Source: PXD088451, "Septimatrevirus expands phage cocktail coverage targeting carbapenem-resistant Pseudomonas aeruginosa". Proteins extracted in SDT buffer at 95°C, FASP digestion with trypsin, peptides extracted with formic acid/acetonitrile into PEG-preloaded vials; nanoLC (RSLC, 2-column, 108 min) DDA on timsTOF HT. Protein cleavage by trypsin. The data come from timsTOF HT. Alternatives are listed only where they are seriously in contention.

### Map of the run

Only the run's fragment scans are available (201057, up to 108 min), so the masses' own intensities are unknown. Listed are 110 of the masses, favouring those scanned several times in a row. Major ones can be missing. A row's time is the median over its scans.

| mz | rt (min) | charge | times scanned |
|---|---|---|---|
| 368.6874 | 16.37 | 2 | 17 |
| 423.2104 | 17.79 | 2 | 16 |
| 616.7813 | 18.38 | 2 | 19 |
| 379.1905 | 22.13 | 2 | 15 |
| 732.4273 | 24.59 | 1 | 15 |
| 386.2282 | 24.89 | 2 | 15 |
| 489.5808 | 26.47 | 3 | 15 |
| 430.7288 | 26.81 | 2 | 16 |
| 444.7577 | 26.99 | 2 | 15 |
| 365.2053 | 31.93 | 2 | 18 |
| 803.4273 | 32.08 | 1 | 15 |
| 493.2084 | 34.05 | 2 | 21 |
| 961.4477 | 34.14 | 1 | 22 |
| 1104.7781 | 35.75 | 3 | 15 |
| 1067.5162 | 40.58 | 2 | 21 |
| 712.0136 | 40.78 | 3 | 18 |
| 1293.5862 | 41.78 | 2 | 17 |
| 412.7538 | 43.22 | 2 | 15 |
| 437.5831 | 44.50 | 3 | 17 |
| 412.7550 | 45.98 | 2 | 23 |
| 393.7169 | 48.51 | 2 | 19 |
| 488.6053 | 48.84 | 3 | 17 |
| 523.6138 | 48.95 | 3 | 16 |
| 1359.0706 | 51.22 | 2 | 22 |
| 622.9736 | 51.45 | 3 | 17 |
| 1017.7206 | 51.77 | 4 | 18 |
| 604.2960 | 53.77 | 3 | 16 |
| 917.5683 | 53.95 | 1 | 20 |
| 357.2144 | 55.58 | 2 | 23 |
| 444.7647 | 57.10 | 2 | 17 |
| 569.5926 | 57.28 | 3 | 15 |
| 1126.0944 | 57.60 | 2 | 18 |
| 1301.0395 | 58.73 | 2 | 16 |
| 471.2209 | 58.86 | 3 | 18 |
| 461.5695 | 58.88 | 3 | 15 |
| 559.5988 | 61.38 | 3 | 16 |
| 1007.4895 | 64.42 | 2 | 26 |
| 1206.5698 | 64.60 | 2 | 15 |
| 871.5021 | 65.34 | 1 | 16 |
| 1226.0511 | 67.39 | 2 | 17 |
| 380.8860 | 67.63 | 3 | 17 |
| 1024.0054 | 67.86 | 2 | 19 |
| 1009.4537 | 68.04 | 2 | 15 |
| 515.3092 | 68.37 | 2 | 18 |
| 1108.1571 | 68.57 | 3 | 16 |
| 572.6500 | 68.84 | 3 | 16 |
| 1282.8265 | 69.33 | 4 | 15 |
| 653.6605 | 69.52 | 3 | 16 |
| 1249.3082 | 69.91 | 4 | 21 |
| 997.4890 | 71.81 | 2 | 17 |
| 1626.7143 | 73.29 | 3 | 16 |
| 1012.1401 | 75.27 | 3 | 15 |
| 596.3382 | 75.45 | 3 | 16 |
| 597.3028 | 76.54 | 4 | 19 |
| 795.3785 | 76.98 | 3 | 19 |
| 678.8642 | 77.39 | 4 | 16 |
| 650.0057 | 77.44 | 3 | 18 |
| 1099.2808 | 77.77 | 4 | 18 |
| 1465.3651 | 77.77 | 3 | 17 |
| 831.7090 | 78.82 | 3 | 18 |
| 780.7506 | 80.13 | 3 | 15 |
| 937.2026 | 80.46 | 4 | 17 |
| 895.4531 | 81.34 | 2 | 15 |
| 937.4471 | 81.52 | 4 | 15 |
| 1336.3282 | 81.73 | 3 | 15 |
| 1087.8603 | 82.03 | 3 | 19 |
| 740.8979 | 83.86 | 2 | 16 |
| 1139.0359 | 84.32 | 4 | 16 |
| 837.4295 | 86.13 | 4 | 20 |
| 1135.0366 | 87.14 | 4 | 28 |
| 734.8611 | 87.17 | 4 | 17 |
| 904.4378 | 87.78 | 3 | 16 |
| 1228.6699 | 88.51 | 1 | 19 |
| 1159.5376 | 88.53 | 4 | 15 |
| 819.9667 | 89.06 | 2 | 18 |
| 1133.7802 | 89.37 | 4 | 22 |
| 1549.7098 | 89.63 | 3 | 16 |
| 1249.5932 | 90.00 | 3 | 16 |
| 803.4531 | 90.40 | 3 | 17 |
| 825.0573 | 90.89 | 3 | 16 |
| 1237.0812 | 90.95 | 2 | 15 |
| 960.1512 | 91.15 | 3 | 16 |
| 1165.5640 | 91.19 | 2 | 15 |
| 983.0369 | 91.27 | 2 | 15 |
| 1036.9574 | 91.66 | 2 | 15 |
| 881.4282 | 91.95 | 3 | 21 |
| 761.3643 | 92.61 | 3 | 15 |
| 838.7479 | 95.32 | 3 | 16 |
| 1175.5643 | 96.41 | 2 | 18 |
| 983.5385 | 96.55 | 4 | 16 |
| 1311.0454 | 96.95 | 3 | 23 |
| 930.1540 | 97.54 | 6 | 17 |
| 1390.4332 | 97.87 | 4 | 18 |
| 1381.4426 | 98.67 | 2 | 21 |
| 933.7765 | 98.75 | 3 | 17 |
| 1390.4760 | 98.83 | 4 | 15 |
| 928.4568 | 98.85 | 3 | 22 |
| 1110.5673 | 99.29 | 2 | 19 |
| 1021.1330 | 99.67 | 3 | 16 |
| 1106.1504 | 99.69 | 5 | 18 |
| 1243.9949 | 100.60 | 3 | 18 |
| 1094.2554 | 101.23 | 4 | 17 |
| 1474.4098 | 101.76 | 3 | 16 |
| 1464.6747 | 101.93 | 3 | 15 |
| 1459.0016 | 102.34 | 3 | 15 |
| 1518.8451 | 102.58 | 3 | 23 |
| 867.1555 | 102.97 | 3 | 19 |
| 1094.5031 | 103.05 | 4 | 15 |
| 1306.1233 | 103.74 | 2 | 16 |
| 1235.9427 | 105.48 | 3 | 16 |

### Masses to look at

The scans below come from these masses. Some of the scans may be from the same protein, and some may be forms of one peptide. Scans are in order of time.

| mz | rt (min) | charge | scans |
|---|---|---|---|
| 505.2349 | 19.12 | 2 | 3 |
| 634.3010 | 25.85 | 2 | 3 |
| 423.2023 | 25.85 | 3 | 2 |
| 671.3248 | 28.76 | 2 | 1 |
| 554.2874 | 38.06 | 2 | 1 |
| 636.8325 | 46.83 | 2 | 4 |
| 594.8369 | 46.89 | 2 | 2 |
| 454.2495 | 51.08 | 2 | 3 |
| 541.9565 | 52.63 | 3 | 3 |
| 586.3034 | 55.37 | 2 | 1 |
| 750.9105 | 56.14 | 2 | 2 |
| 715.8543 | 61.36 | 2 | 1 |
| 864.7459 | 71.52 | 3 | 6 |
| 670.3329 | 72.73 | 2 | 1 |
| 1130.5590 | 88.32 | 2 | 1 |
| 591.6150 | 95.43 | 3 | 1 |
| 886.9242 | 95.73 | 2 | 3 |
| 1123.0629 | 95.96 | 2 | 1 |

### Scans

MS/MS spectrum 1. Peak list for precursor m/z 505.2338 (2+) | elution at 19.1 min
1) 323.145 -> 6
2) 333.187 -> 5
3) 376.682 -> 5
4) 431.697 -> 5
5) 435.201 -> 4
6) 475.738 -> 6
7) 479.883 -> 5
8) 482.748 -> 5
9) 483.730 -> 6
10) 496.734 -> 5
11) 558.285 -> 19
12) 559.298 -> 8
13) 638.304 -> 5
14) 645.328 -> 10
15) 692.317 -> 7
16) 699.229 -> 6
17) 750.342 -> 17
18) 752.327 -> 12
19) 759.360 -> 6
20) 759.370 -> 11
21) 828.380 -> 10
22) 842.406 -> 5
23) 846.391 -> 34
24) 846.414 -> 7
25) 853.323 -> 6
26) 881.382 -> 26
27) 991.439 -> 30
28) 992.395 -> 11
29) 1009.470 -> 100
Peak identities:
m/z 558.29: y5
m/z 645.33: y6
m/z 759.36: y7
m/z 846.39: y8
m/z 828.38: y8-H2O
Candidate: YSNSPENAK
P(correct): 0.95
Not ruled out: none

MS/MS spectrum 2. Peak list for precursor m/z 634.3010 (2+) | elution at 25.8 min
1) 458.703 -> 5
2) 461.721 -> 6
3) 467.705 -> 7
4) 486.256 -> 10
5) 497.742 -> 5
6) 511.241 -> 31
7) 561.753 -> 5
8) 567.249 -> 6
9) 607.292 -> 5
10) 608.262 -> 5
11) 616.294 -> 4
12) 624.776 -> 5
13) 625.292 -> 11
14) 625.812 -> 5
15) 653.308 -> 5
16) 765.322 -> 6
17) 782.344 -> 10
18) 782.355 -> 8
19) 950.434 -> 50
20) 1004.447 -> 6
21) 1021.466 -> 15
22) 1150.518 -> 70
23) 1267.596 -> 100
Peak identities:
m/z 486.26: y5
m/z 653.31: b6
m/z 782.34: b7
m/z 950.43: b9
m/z 1021.47: b10
m/z 511.24: b10^2
m/z 1150.52: b11
m/z 765.32: b7-NH3
m/z 1004.45: b10-NH3
m/z 567.25: b11-NH3^2
m/z 625.29: precursor-H2O^2
m/z 1267.60: precursor
Candidate: KSGHENEPAAEV
P(correct): 0.90
Not ruled out: none

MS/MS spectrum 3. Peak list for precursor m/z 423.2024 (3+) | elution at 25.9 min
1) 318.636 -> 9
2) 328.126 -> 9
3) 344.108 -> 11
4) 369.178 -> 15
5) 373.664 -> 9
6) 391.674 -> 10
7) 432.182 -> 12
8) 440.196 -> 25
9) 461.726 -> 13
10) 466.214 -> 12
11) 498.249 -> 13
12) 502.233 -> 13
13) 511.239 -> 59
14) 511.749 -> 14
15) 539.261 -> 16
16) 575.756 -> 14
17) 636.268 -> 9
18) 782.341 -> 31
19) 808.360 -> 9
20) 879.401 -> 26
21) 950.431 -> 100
The same neutral mass as scan 2, in a different charge state and at about the same time. The peaks in common include scan 2's b7, b9 and b10^2.
Peak identities:
m/z 539.26: b5
m/z 782.34: b7
m/z 391.67: b7^2
m/z 879.40: b8
m/z 440.20: b8^2
m/z 950.43: b9
m/z 511.24: b10^2
m/z 575.76: b11^2
m/z 636.27: b6-NH3
m/z 318.64: b6-NH3^2
m/z 502.23: b10-H2O^2
m/z 369.18: EPAA internal
Candidate: KSGHENEPAAEV
P(correct): 0.99
Not ruled out: none

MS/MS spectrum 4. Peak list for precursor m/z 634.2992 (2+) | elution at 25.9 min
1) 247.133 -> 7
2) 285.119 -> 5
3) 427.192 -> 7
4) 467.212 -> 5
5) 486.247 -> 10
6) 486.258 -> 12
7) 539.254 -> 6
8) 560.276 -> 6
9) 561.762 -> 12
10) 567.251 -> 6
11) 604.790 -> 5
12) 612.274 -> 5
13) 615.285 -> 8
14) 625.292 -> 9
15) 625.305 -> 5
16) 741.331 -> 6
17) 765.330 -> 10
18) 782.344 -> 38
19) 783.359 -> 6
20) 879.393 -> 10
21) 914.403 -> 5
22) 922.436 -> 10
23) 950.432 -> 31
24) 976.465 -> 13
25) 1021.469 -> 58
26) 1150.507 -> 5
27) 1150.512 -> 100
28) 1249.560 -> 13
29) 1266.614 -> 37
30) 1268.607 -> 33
The same neutral mass as scan 3, at another charge and at about the same time. The peaks in common include scan 3's b5, b7, b8 and b9.
Peak identities:
m/z 247.13: y2
m/z 486.26: y5
m/z 539.25: b5
m/z 782.34: b7
m/z 879.39: b8
m/z 950.43: b9
m/z 1021.47: b10
m/z 1150.51: b11
m/z 467.21: b9-NH3^2
m/z 567.25: b11-NH3^2
m/z 922.44: a9
m/z 625.29: precursor-H2O^2
Candidate: KSGHENEPAAEV
P(correct): 0.99
Not ruled out: none

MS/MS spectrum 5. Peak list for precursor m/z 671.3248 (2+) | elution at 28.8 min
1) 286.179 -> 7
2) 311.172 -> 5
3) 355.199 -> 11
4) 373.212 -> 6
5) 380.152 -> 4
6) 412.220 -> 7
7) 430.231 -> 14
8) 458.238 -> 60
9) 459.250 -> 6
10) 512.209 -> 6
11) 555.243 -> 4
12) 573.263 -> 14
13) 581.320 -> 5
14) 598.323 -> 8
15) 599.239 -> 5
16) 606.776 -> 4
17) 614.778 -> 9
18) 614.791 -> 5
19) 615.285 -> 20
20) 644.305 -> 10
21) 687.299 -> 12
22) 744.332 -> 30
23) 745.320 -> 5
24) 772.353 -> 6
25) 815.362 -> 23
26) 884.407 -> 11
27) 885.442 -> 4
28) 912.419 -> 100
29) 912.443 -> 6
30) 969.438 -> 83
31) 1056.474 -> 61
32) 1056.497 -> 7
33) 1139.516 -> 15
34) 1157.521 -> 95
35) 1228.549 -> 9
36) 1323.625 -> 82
Peak identities:
m/z 458.24: y4
m/z 573.26: y5
m/z 687.30: y6
m/z 744.33: y7
m/z 815.36: y8
m/z 912.42: y9
m/z 969.44: y10
m/z 1056.47: y11
m/z 1157.52: y12
m/z 1228.55: y13
m/z 614.78: y13^2
m/z 286.18: b3
m/z 373.21: b4
m/z 430.23: b5
m/z 598.32: b7
m/z 884.41: b10
m/z 555.24: y5-H2O
m/z 1139.52: y12-H2O
m/z 355.20: b4-H2O
m/z 412.22: b5-H2O
Candidate: IATSGPAGNDPEGR
P(correct): 0.99
Not ruled out: none

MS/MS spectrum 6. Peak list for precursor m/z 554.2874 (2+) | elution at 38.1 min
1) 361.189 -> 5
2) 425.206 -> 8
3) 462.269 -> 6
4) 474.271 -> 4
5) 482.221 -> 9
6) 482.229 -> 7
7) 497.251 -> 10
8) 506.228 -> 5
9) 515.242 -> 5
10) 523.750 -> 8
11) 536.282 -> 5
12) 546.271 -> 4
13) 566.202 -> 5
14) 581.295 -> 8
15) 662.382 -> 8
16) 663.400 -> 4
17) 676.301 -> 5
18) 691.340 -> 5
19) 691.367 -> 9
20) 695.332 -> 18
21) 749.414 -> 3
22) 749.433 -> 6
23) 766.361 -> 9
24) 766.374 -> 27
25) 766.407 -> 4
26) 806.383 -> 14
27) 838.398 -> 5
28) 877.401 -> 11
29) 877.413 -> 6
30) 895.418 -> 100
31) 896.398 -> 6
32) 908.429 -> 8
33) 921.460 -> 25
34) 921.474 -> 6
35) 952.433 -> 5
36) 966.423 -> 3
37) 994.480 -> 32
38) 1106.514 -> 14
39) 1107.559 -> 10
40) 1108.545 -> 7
Peak identities:
m/z 425.21: y3
m/z 482.22: y4
m/z 581.30: y5
m/z 695.33: y6
m/z 766.37: y7
m/z 895.42: y8
m/z 994.48: y9
m/z 877.40: y8-H2O
Candidate: IVEANVGYDK
P(correct): 0.99
Not ruled out: none

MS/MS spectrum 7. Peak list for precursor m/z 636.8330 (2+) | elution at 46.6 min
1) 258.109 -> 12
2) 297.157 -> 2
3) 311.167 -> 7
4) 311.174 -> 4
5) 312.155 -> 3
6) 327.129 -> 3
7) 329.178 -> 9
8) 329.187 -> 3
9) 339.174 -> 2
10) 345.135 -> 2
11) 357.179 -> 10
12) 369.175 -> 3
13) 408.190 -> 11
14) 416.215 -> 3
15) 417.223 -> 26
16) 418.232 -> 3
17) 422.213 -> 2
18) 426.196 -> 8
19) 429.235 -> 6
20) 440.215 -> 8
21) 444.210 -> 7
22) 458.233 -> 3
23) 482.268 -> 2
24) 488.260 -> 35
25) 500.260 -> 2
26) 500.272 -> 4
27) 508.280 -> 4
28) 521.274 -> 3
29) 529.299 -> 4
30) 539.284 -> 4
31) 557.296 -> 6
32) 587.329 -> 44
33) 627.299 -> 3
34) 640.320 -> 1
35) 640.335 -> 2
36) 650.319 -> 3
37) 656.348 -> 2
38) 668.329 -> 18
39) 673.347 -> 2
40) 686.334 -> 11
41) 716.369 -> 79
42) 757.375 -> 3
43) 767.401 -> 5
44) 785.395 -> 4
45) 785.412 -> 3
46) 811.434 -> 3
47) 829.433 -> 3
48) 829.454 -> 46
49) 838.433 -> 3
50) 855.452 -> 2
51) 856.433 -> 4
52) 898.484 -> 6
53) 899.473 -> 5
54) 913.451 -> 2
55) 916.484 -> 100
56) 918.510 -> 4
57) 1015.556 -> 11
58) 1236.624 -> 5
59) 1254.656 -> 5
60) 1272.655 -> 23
Peak identities:
m/z 417.22: y4
m/z 488.26: y5
m/z 587.33: y6
m/z 716.37: y7
m/z 829.45: y8
m/z 916.48: y9
m/z 1015.56: y10
m/z 508.28: y10^2
m/z 258.11: b3
m/z 357.18: b4
m/z 444.21: b5
m/z 557.30: b6
m/z 686.33: b7
m/z 785.41: b8
m/z 856.43: b9
m/z 913.45: b10
m/z 811.43: y8-H2O
m/z 898.48: y9-H2O
m/z 899.47: y9-NH3
m/z 426.20: b5-H2O
m/z 539.28: b6-H2O
m/z 668.33: b7-H2O
m/z 767.40: b8-H2O
m/z 838.43: b9-H2O
m/z 416.22: a5
m/z 529.30: a6
m/z 1272.66: precursor
m/z 429.24: VSLE internal
Candidate: EGAVSLEVAGQGR
P(correct): 0.99
Not ruled out: none

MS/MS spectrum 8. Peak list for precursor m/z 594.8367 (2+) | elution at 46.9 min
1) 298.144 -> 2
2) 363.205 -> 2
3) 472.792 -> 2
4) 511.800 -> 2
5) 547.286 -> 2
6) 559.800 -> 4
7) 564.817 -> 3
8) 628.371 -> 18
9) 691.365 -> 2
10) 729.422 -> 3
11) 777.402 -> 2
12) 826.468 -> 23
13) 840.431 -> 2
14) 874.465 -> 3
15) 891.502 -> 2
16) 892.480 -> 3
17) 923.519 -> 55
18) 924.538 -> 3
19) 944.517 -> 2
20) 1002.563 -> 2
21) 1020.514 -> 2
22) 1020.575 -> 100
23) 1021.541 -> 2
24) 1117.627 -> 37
Peak identities:
m/z 628.37: y6
m/z 729.42: y7
m/z 826.47: y8
m/z 923.52: y9
m/z 1020.58: y10
m/z 1117.63: y11
m/z 363.21: b4
m/z 1002.56: y10-H2O
m/z 840.43: b9-H2O
Candidate: APPPPTPAELAK
P(correct): 0.99
Not ruled out: none

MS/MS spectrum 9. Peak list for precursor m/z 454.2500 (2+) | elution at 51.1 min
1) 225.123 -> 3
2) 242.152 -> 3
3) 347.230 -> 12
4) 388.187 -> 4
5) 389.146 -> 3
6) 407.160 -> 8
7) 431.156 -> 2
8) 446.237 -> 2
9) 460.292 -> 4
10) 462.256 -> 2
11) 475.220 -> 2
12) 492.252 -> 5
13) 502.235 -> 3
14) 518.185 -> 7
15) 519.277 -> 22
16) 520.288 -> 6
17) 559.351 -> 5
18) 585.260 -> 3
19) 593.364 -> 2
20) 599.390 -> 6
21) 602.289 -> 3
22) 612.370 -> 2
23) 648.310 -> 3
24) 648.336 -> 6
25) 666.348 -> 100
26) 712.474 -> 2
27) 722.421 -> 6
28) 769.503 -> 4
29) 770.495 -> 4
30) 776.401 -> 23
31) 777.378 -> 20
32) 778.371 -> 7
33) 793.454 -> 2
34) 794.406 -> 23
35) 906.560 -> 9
Peak identities:
m/z 347.23: y3
m/z 462.26: y4
m/z 519.28: y5
m/z 666.35: y6
m/z 794.41: y7
m/z 242.15: b2
m/z 446.24: b4
m/z 648.31: b6
m/z 648.34: y6-H2O
m/z 776.40: y7-H2O
m/z 777.38: y7-NH3
m/z 225.12: b2-NH3
m/z 407.16: FGDS internal
Candidate: LQFGDSLK
P(correct): 0.99
Not ruled out: none

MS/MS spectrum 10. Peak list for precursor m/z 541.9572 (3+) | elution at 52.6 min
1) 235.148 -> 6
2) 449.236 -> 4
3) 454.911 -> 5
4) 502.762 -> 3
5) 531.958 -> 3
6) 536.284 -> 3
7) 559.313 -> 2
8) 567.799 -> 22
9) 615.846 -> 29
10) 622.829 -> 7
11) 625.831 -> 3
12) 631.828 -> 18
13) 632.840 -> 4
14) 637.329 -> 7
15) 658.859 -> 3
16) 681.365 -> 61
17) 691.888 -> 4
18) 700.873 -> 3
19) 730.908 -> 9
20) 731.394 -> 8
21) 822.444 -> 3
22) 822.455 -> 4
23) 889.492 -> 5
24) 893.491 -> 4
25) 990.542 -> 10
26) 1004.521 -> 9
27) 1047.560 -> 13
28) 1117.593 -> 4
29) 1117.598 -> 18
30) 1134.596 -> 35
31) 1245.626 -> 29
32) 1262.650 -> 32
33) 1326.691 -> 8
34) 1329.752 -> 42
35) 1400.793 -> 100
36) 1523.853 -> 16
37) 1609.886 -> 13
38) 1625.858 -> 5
Peak identities:
m/z 637.33: y5
m/z 822.44: y6
m/z 893.49: y7
m/z 990.54: y8
m/z 1047.56: y9
m/z 1134.60: y10
m/z 567.80: y10^2
m/z 1262.65: y11
m/z 631.83: y11^2
m/z 681.37: y12^2
m/z 730.91: y13^2
m/z 1245.63: y11-NH3
m/z 622.83: y11-H2O^2
m/z 235.15: a2
m/z 536.28: precursor-NH3^3
Candidate: YVVQSGPAK[Carbamidomethyl]DLSFR
P(correct): 0.75
Not ruled out: none

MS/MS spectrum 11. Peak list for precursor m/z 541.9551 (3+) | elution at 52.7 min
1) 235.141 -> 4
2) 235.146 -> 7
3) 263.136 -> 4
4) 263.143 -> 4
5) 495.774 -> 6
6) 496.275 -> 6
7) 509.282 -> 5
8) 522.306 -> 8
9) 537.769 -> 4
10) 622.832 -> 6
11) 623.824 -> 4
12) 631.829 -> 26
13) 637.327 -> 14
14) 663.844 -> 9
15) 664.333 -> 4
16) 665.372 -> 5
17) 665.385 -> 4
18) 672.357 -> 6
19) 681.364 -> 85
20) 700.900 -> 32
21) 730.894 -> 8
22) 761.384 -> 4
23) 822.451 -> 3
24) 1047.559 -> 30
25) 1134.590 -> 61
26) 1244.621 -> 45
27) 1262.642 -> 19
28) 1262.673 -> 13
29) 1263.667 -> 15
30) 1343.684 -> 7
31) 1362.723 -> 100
Peak identities:
m/z 522.31: y4
m/z 637.33: y5
m/z 822.45: y6
m/z 495.77: y8^2
m/z 1047.56: y9
m/z 1134.59: y10
m/z 1262.64: y11
m/z 631.83: y11^2
m/z 681.36: y12^2
m/z 730.89: y13^2
m/z 263.14: b2
m/z 1244.62: y11-H2O
m/z 622.83: y11-H2O^2
m/z 1343.68: y12-H2O
m/z 672.36: y12-H2O^2
m/z 235.15: a2
m/z 496.28: y8^2 iso1
Candidate: YVVQSGPAK[Carbamidomethyl]DLSFR
P(correct): 0.75
Not ruled out: none

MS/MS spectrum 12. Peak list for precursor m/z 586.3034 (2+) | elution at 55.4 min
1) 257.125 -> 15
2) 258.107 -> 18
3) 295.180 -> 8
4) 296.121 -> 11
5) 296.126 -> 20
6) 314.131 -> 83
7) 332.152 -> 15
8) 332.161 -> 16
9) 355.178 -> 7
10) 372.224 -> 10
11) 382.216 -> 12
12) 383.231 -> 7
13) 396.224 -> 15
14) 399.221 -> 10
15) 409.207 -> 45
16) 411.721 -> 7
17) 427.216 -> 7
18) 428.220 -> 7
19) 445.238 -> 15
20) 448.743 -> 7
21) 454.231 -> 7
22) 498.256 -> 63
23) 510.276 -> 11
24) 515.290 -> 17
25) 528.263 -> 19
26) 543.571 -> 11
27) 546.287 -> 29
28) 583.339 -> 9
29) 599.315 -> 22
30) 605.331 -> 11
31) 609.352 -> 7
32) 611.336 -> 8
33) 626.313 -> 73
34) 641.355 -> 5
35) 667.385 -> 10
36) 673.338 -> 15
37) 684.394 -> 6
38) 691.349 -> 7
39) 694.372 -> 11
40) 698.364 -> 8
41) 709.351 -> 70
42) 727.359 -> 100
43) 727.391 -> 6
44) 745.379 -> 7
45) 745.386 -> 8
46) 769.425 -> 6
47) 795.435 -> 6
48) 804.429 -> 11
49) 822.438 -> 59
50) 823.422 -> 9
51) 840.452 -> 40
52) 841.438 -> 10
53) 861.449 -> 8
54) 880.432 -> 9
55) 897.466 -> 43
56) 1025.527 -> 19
Peak identities:
m/z 332.16: y3
m/z 445.24: y4
m/z 546.29: y5
m/z 745.39: y7
m/z 314.13: b3
m/z 427.22: b4
m/z 498.26: b5
m/z 626.31: b6
m/z 727.36: b7
m/z 840.45: b8
m/z 897.47: b9
m/z 1025.53: b10
m/z 257.13: y2-H2O
m/z 258.11: y2-NH3
m/z 428.22: y4-NH3
m/z 841.44: y8-NH3
m/z 296.13: b3-H2O
m/z 409.21: b4-H2O
m/z 709.35: b7-H2O
m/z 822.44: b8-H2O
m/z 823.42: b8-NH3
m/z 880.43: b9-NH3
m/z 399.22: a4
m/z 383.23: PTIA internal
Candidate: DPTIAQTLGQQ
P(correct): 0.99
Not ruled out: none

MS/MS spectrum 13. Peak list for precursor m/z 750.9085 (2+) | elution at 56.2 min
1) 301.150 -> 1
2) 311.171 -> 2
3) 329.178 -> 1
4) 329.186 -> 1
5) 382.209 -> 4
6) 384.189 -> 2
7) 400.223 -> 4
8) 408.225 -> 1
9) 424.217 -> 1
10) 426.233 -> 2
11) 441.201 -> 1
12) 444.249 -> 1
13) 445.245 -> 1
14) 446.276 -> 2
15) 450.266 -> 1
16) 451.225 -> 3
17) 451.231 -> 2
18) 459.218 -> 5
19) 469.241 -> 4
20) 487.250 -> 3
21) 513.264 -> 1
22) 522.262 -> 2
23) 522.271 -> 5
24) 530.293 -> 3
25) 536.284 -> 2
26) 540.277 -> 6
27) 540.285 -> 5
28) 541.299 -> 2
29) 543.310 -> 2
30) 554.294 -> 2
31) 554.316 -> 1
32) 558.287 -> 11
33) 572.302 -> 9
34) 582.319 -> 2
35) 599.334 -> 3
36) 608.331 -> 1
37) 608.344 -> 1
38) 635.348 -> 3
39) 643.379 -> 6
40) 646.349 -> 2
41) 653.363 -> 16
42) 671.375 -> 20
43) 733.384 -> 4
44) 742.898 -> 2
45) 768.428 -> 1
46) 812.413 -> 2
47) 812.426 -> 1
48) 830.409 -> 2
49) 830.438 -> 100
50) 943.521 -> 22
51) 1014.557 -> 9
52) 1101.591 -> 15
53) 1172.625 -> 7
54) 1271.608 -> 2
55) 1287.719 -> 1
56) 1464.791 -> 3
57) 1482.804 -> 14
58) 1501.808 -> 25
Peak identities:
m/z 446.28: y4
m/z 646.35: y6
m/z 733.38: y7
m/z 830.44: y8
m/z 943.52: y9
m/z 1014.56: y10
m/z 1101.59: y11
m/z 1172.63: y12
m/z 329.18: b4
m/z 400.22: b5
m/z 487.25: b6
m/z 558.29: b7
m/z 671.38: b8
m/z 768.43: b9
m/z 812.43: y8-H2O
m/z 311.17: b4-H2O
m/z 382.21: b5-H2O
m/z 469.24: b6-H2O
m/z 540.28: b7-H2O
m/z 653.36: b8-H2O
m/z 530.29: a7
m/z 643.38: a8
m/z 301.15: GATA internal
Candidate: VGATASALPSAESLAR
P(correct): 0.99
Not ruled out: none

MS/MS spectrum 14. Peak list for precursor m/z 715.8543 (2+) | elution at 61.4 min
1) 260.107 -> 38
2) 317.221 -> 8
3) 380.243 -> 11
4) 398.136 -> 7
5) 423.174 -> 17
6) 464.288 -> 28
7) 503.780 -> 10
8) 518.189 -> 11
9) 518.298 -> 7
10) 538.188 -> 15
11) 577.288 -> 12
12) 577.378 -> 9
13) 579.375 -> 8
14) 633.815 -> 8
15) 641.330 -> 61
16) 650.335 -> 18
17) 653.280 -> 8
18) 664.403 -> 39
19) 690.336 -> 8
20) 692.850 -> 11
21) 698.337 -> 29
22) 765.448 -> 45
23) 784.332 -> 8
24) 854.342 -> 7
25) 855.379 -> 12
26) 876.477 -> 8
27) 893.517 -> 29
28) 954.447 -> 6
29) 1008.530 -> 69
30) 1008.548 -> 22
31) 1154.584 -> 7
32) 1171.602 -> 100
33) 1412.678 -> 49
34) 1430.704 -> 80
Peak identities:
m/z 317.22: y3
m/z 464.29: y4
m/z 577.38: y5
m/z 664.40: y6
m/z 765.45: y7
m/z 893.52: y8
m/z 1008.53: y9
m/z 1171.60: y10
m/z 650.34: y11^2
m/z 260.11: b2
m/z 423.17: b3
m/z 538.19: b4
m/z 854.34: b7
m/z 876.48: y8-NH3
m/z 1154.58: y10-NH3
m/z 577.29: y10-H2O^2
m/z 641.33: y11-H2O^2
m/z 1430.70: precursor
Candidate: MQYDQTSLFVAK
P(correct): 0.99
Not ruled out: none

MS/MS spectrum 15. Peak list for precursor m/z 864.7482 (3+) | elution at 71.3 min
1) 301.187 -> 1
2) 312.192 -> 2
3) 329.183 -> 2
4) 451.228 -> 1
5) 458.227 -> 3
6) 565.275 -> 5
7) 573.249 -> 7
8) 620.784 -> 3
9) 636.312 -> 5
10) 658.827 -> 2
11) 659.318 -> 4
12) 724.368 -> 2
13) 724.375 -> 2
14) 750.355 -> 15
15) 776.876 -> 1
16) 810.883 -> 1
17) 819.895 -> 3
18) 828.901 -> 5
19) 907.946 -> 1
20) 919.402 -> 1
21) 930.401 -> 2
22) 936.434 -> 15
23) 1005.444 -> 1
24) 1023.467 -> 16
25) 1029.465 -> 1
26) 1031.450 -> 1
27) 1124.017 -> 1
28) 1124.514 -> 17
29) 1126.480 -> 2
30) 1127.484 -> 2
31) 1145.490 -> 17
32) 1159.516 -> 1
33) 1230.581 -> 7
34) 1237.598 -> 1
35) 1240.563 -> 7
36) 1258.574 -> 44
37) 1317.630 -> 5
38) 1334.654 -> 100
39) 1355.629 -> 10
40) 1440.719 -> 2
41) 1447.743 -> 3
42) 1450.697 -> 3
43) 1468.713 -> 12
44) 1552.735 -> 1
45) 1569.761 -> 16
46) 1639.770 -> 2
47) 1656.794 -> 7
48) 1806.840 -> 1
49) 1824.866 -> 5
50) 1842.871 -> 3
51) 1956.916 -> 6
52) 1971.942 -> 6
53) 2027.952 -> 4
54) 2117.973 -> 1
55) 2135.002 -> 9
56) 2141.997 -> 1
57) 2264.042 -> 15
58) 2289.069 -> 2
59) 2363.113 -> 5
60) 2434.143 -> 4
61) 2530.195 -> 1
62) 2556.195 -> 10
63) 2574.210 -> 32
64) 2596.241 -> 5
Peak identities:
m/z 1159.52: y9
m/z 1258.57: y10
m/z 1355.63: y11
m/z 1468.71: y12
m/z 750.36: y19^3
m/z 1023.47: b9
m/z 1240.56: y10-H2O
m/z 620.78: y10-H2O^2
m/z 1450.70: y12-H2O
m/z 1005.44: b9-H2O
Candidate: DILHM[Oxidation]QPGDVIPVEMPEHMVMR as its M+2 isotope
P(correct): 0.35
Not ruled out: none

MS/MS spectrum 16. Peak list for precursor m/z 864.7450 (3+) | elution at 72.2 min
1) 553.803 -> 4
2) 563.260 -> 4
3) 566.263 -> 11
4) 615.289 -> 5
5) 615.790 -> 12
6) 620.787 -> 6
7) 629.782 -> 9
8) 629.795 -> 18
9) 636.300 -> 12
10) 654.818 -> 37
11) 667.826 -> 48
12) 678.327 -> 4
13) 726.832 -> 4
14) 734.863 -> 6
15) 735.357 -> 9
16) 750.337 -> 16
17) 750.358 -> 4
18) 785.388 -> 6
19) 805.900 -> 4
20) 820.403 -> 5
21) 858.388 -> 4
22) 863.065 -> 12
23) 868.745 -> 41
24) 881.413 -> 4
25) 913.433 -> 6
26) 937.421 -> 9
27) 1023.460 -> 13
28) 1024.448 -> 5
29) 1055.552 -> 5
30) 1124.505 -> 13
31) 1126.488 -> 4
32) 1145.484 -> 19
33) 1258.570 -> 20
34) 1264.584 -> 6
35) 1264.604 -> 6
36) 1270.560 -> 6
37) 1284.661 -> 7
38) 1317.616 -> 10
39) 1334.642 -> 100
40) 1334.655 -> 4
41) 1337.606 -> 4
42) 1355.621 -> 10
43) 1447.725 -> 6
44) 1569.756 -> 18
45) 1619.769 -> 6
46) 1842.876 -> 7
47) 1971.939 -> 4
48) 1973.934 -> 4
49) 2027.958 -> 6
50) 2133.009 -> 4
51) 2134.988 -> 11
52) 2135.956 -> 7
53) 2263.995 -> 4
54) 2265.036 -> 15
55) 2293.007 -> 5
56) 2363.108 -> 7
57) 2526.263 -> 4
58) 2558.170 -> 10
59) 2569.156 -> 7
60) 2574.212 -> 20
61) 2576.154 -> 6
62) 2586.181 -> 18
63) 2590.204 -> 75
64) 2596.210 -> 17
Peak identities: none made
Candidate: no confident match

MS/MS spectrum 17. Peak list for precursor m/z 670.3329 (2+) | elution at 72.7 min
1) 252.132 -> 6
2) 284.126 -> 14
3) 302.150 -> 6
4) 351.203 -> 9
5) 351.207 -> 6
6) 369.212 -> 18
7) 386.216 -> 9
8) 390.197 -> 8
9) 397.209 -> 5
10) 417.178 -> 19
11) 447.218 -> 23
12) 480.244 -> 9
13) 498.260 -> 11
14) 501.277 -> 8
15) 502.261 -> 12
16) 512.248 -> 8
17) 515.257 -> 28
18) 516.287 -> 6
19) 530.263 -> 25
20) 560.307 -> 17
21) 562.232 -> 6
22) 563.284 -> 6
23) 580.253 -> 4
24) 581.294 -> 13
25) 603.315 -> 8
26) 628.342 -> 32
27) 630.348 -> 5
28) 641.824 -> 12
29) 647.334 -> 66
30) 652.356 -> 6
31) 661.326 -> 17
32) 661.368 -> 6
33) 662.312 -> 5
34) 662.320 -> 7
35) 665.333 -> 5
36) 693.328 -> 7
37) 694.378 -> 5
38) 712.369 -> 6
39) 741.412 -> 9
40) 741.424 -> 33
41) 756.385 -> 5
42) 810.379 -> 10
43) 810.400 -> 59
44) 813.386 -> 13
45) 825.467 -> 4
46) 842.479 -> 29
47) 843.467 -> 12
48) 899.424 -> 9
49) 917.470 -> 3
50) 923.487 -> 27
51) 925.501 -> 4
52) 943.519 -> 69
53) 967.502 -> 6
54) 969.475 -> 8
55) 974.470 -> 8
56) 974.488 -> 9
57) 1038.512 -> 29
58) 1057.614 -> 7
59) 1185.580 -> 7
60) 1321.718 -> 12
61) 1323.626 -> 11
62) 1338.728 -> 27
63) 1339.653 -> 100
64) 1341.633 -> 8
Peak identities:
m/z 390.20: y4
m/z 447.22: y5
m/z 560.31: y6
m/z 647.33: y7
m/z 810.40: y8
m/z 923.49: y9
m/z 1038.51: y10
m/z 1185.58: y11
m/z 641.82: y12^2
m/z 302.15: b3
m/z 417.18: b4
m/z 530.26: b5
m/z 693.33: b6
m/z 512.25: b5-H2O
m/z 665.33: a6
m/z 661.33: precursor-H2O^2
m/z 1339.65: precursor
Candidate: GPFDLYSLGADGK
P(correct): 0.99
Not ruled out: none

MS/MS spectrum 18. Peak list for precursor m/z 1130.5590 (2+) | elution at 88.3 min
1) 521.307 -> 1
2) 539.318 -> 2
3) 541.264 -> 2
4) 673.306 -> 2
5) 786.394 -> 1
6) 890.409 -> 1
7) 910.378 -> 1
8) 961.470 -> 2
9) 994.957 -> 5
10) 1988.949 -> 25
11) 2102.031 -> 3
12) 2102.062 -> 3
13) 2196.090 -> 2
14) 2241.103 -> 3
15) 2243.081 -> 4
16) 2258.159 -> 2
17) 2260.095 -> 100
Peak identities:
m/z 541.26: y5
m/z 1988.95: y19
m/z 994.96: y19^2
m/z 2102.03: y20
m/z 539.32: b6
m/z 961.47: b10
m/z 521.31: b6-H2O
m/z 2260.10: precursor
Candidate: GTLPLGGM[Oxidation]FAGDTLQIMGSYSK
P(correct): 0.50
Not ruled out: GTLPLGGMFAGDTLQIM[Oxidation]GSYSK (0.10)

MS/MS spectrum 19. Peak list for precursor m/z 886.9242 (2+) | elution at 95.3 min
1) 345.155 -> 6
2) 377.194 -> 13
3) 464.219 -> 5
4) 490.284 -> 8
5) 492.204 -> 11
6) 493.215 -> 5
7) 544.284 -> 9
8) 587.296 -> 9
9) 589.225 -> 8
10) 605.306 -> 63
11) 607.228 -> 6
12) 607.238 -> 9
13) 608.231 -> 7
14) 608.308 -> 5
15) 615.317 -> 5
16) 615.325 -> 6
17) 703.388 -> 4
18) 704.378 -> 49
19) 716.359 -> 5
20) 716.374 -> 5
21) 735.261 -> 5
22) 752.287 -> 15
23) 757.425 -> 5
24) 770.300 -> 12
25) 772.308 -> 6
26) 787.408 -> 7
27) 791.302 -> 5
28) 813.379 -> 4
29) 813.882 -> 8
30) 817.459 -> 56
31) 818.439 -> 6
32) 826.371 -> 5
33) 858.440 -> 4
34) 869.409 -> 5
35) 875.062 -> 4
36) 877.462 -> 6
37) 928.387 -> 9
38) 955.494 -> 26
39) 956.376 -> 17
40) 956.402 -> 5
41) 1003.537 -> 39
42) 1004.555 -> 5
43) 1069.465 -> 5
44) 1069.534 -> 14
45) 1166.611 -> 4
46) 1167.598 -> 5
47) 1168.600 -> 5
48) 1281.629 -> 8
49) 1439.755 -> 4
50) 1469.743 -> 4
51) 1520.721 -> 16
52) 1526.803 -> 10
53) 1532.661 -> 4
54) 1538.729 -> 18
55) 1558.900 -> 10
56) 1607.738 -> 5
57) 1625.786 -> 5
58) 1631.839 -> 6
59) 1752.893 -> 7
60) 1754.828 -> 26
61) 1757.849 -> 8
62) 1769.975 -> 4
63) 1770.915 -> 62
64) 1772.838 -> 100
Peak identities:
m/z 377.19: y3
m/z 490.28: y4
m/z 605.31: y5
m/z 704.38: y6
m/z 817.46: y7
m/z 1003.54: y8
m/z 1166.61: y9
m/z 1281.63: y10
m/z 1538.73: y12
m/z 1625.79: y13
m/z 813.38: y13^2
m/z 492.20: b4
m/z 607.24: b5
m/z 770.30: b6
m/z 956.38: b7
m/z 1069.47: b8
m/z 587.30: y5-H2O
m/z 1520.72: y12-H2O
m/z 1607.74: y13-H2O
m/z 345.16: b3-H2O
m/z 589.23: b5-H2O
m/z 752.29: b6-H2O
m/z 928.39: a7
m/z 1772.84: precursor
m/z 813.88: y13^2 iso1
Candidate: FSQEDYWLVDLMAR
P(correct): 0.99
Not ruled out: none

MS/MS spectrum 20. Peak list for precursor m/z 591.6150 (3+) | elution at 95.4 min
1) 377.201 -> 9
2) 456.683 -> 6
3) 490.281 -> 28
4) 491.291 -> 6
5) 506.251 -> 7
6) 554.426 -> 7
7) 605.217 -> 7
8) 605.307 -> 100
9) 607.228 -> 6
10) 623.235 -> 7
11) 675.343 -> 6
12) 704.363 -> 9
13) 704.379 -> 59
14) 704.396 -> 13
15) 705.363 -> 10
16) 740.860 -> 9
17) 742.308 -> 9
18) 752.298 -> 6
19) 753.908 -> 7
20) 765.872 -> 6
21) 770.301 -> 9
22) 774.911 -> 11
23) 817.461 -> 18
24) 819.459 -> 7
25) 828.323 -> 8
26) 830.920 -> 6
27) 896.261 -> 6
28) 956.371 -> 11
The same neutral mass as scan 19, in a different charge state and at about the same time. Recurring here: that scan's b5, b6, b7, y3, y4, y5, y6 and y7.
Peak identities:
m/z 377.20: y3
m/z 490.28: y4
m/z 605.31: y5
m/z 704.38: y6
m/z 817.46: y7
m/z 607.23: b5
m/z 770.30: b6
m/z 956.37: b7
m/z 752.30: b6-H2O
m/z 742.31: a6
Candidate: FSQEDYWLVDLMAR
P(correct): 0.99
Not ruled out: none

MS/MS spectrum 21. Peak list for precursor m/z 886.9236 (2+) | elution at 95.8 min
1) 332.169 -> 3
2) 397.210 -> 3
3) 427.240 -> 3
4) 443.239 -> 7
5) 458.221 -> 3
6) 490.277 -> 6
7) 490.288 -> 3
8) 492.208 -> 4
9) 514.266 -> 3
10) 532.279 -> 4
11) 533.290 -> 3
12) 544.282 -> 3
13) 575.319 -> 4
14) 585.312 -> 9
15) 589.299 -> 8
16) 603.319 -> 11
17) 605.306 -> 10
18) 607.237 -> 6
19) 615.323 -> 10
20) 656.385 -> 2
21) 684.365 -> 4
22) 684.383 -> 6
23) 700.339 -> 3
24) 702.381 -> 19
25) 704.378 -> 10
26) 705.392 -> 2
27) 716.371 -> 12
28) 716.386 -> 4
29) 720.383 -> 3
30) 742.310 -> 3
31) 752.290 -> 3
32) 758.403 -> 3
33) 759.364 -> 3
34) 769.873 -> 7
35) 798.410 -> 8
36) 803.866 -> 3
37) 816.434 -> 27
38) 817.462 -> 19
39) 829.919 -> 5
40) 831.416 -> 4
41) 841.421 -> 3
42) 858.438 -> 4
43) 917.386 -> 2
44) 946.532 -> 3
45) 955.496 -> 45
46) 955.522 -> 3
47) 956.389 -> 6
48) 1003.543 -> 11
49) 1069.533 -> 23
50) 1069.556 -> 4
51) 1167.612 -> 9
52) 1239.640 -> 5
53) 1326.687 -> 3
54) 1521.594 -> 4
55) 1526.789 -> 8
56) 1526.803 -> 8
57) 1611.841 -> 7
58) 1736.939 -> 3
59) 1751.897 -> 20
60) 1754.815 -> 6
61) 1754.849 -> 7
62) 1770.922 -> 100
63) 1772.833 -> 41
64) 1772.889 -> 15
Same precursor as scan 19. Shared peaks include scan 19's b4, b5, b7, y4, y5, y6, y7 and y8.
Peak identities:
m/z 490.28: y4
m/z 605.31: y5
m/z 704.38: y6
m/z 817.46: y7
m/z 1003.54: y8
m/z 769.87: y12^2
m/z 492.21: b4
m/z 607.24: b5
m/z 956.39: b7
m/z 752.29: b6-H2O
m/z 1772.83: precursor
Candidate: FSQEDYWLVDLMAR
P(correct): 0.90
Not ruled out: none

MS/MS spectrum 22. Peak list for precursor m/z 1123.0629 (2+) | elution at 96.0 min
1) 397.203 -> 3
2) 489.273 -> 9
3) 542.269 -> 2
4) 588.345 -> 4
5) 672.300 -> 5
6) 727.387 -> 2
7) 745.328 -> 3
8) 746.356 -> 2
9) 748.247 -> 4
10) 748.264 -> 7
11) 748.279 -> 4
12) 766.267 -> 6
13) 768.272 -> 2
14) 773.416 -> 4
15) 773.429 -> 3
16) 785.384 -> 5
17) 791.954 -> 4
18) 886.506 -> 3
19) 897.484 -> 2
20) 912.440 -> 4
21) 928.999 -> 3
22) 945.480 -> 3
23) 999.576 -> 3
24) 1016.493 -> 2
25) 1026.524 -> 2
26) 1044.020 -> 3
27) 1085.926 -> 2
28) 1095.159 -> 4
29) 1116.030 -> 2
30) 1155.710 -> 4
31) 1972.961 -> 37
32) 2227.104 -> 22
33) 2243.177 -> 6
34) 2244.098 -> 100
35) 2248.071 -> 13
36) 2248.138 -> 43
Peak identities:
m/z 397.20: y3
m/z 672.30: y6
m/z 785.38: y7
m/z 1026.52: y9
m/z 1972.96: y19
m/z 727.39: b8
m/z 945.48: b10
m/z 2244.10: precursor
Candidate: GTLPLGGMFAGDTLQIMGSYSK as its M+1 isotope
P(correct): 0.90
Not ruled out: none

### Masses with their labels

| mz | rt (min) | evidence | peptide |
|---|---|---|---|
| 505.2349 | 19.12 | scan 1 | YSNSPENAK |
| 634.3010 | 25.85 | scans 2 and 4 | KSGHENEPAAEV |
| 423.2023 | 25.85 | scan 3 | KSGHENEPAAEV |
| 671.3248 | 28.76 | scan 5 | IATSGPAGNDPEGR |
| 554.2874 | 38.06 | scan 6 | IVEANVGYDK |
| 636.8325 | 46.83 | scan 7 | EGAVSLEVAGQGR |
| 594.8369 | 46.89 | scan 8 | APPPPTPAELAK |
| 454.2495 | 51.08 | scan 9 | LQFGDSLK |
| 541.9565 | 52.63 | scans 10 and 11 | YVVQSGPAK[Carbamidomethyl]DLSFR (uncertain) |
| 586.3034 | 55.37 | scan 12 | DPTIAQTLGQQ |
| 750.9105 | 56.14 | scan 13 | VGATASALPSAESLAR |
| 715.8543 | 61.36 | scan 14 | MQYDQTSLFVAK |
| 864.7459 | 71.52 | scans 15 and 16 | DILHM[Oxidation]QPGDVIPVEMPEHMVMR as its M+2 isotope (only a guess) |
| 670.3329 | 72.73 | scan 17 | GPFDLYSLGADGK |
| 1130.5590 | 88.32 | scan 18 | GTLPLGGM[Oxidation]FAGDTLQIMGSYSK (uncertain) |
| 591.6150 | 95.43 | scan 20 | FSQEDYWLVDLMAR |
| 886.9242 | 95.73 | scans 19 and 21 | FSQEDYWLVDLMAR |
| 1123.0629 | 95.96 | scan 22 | GTLPLGGMFAGDTLQIMGSYSK as its M+1 isotope |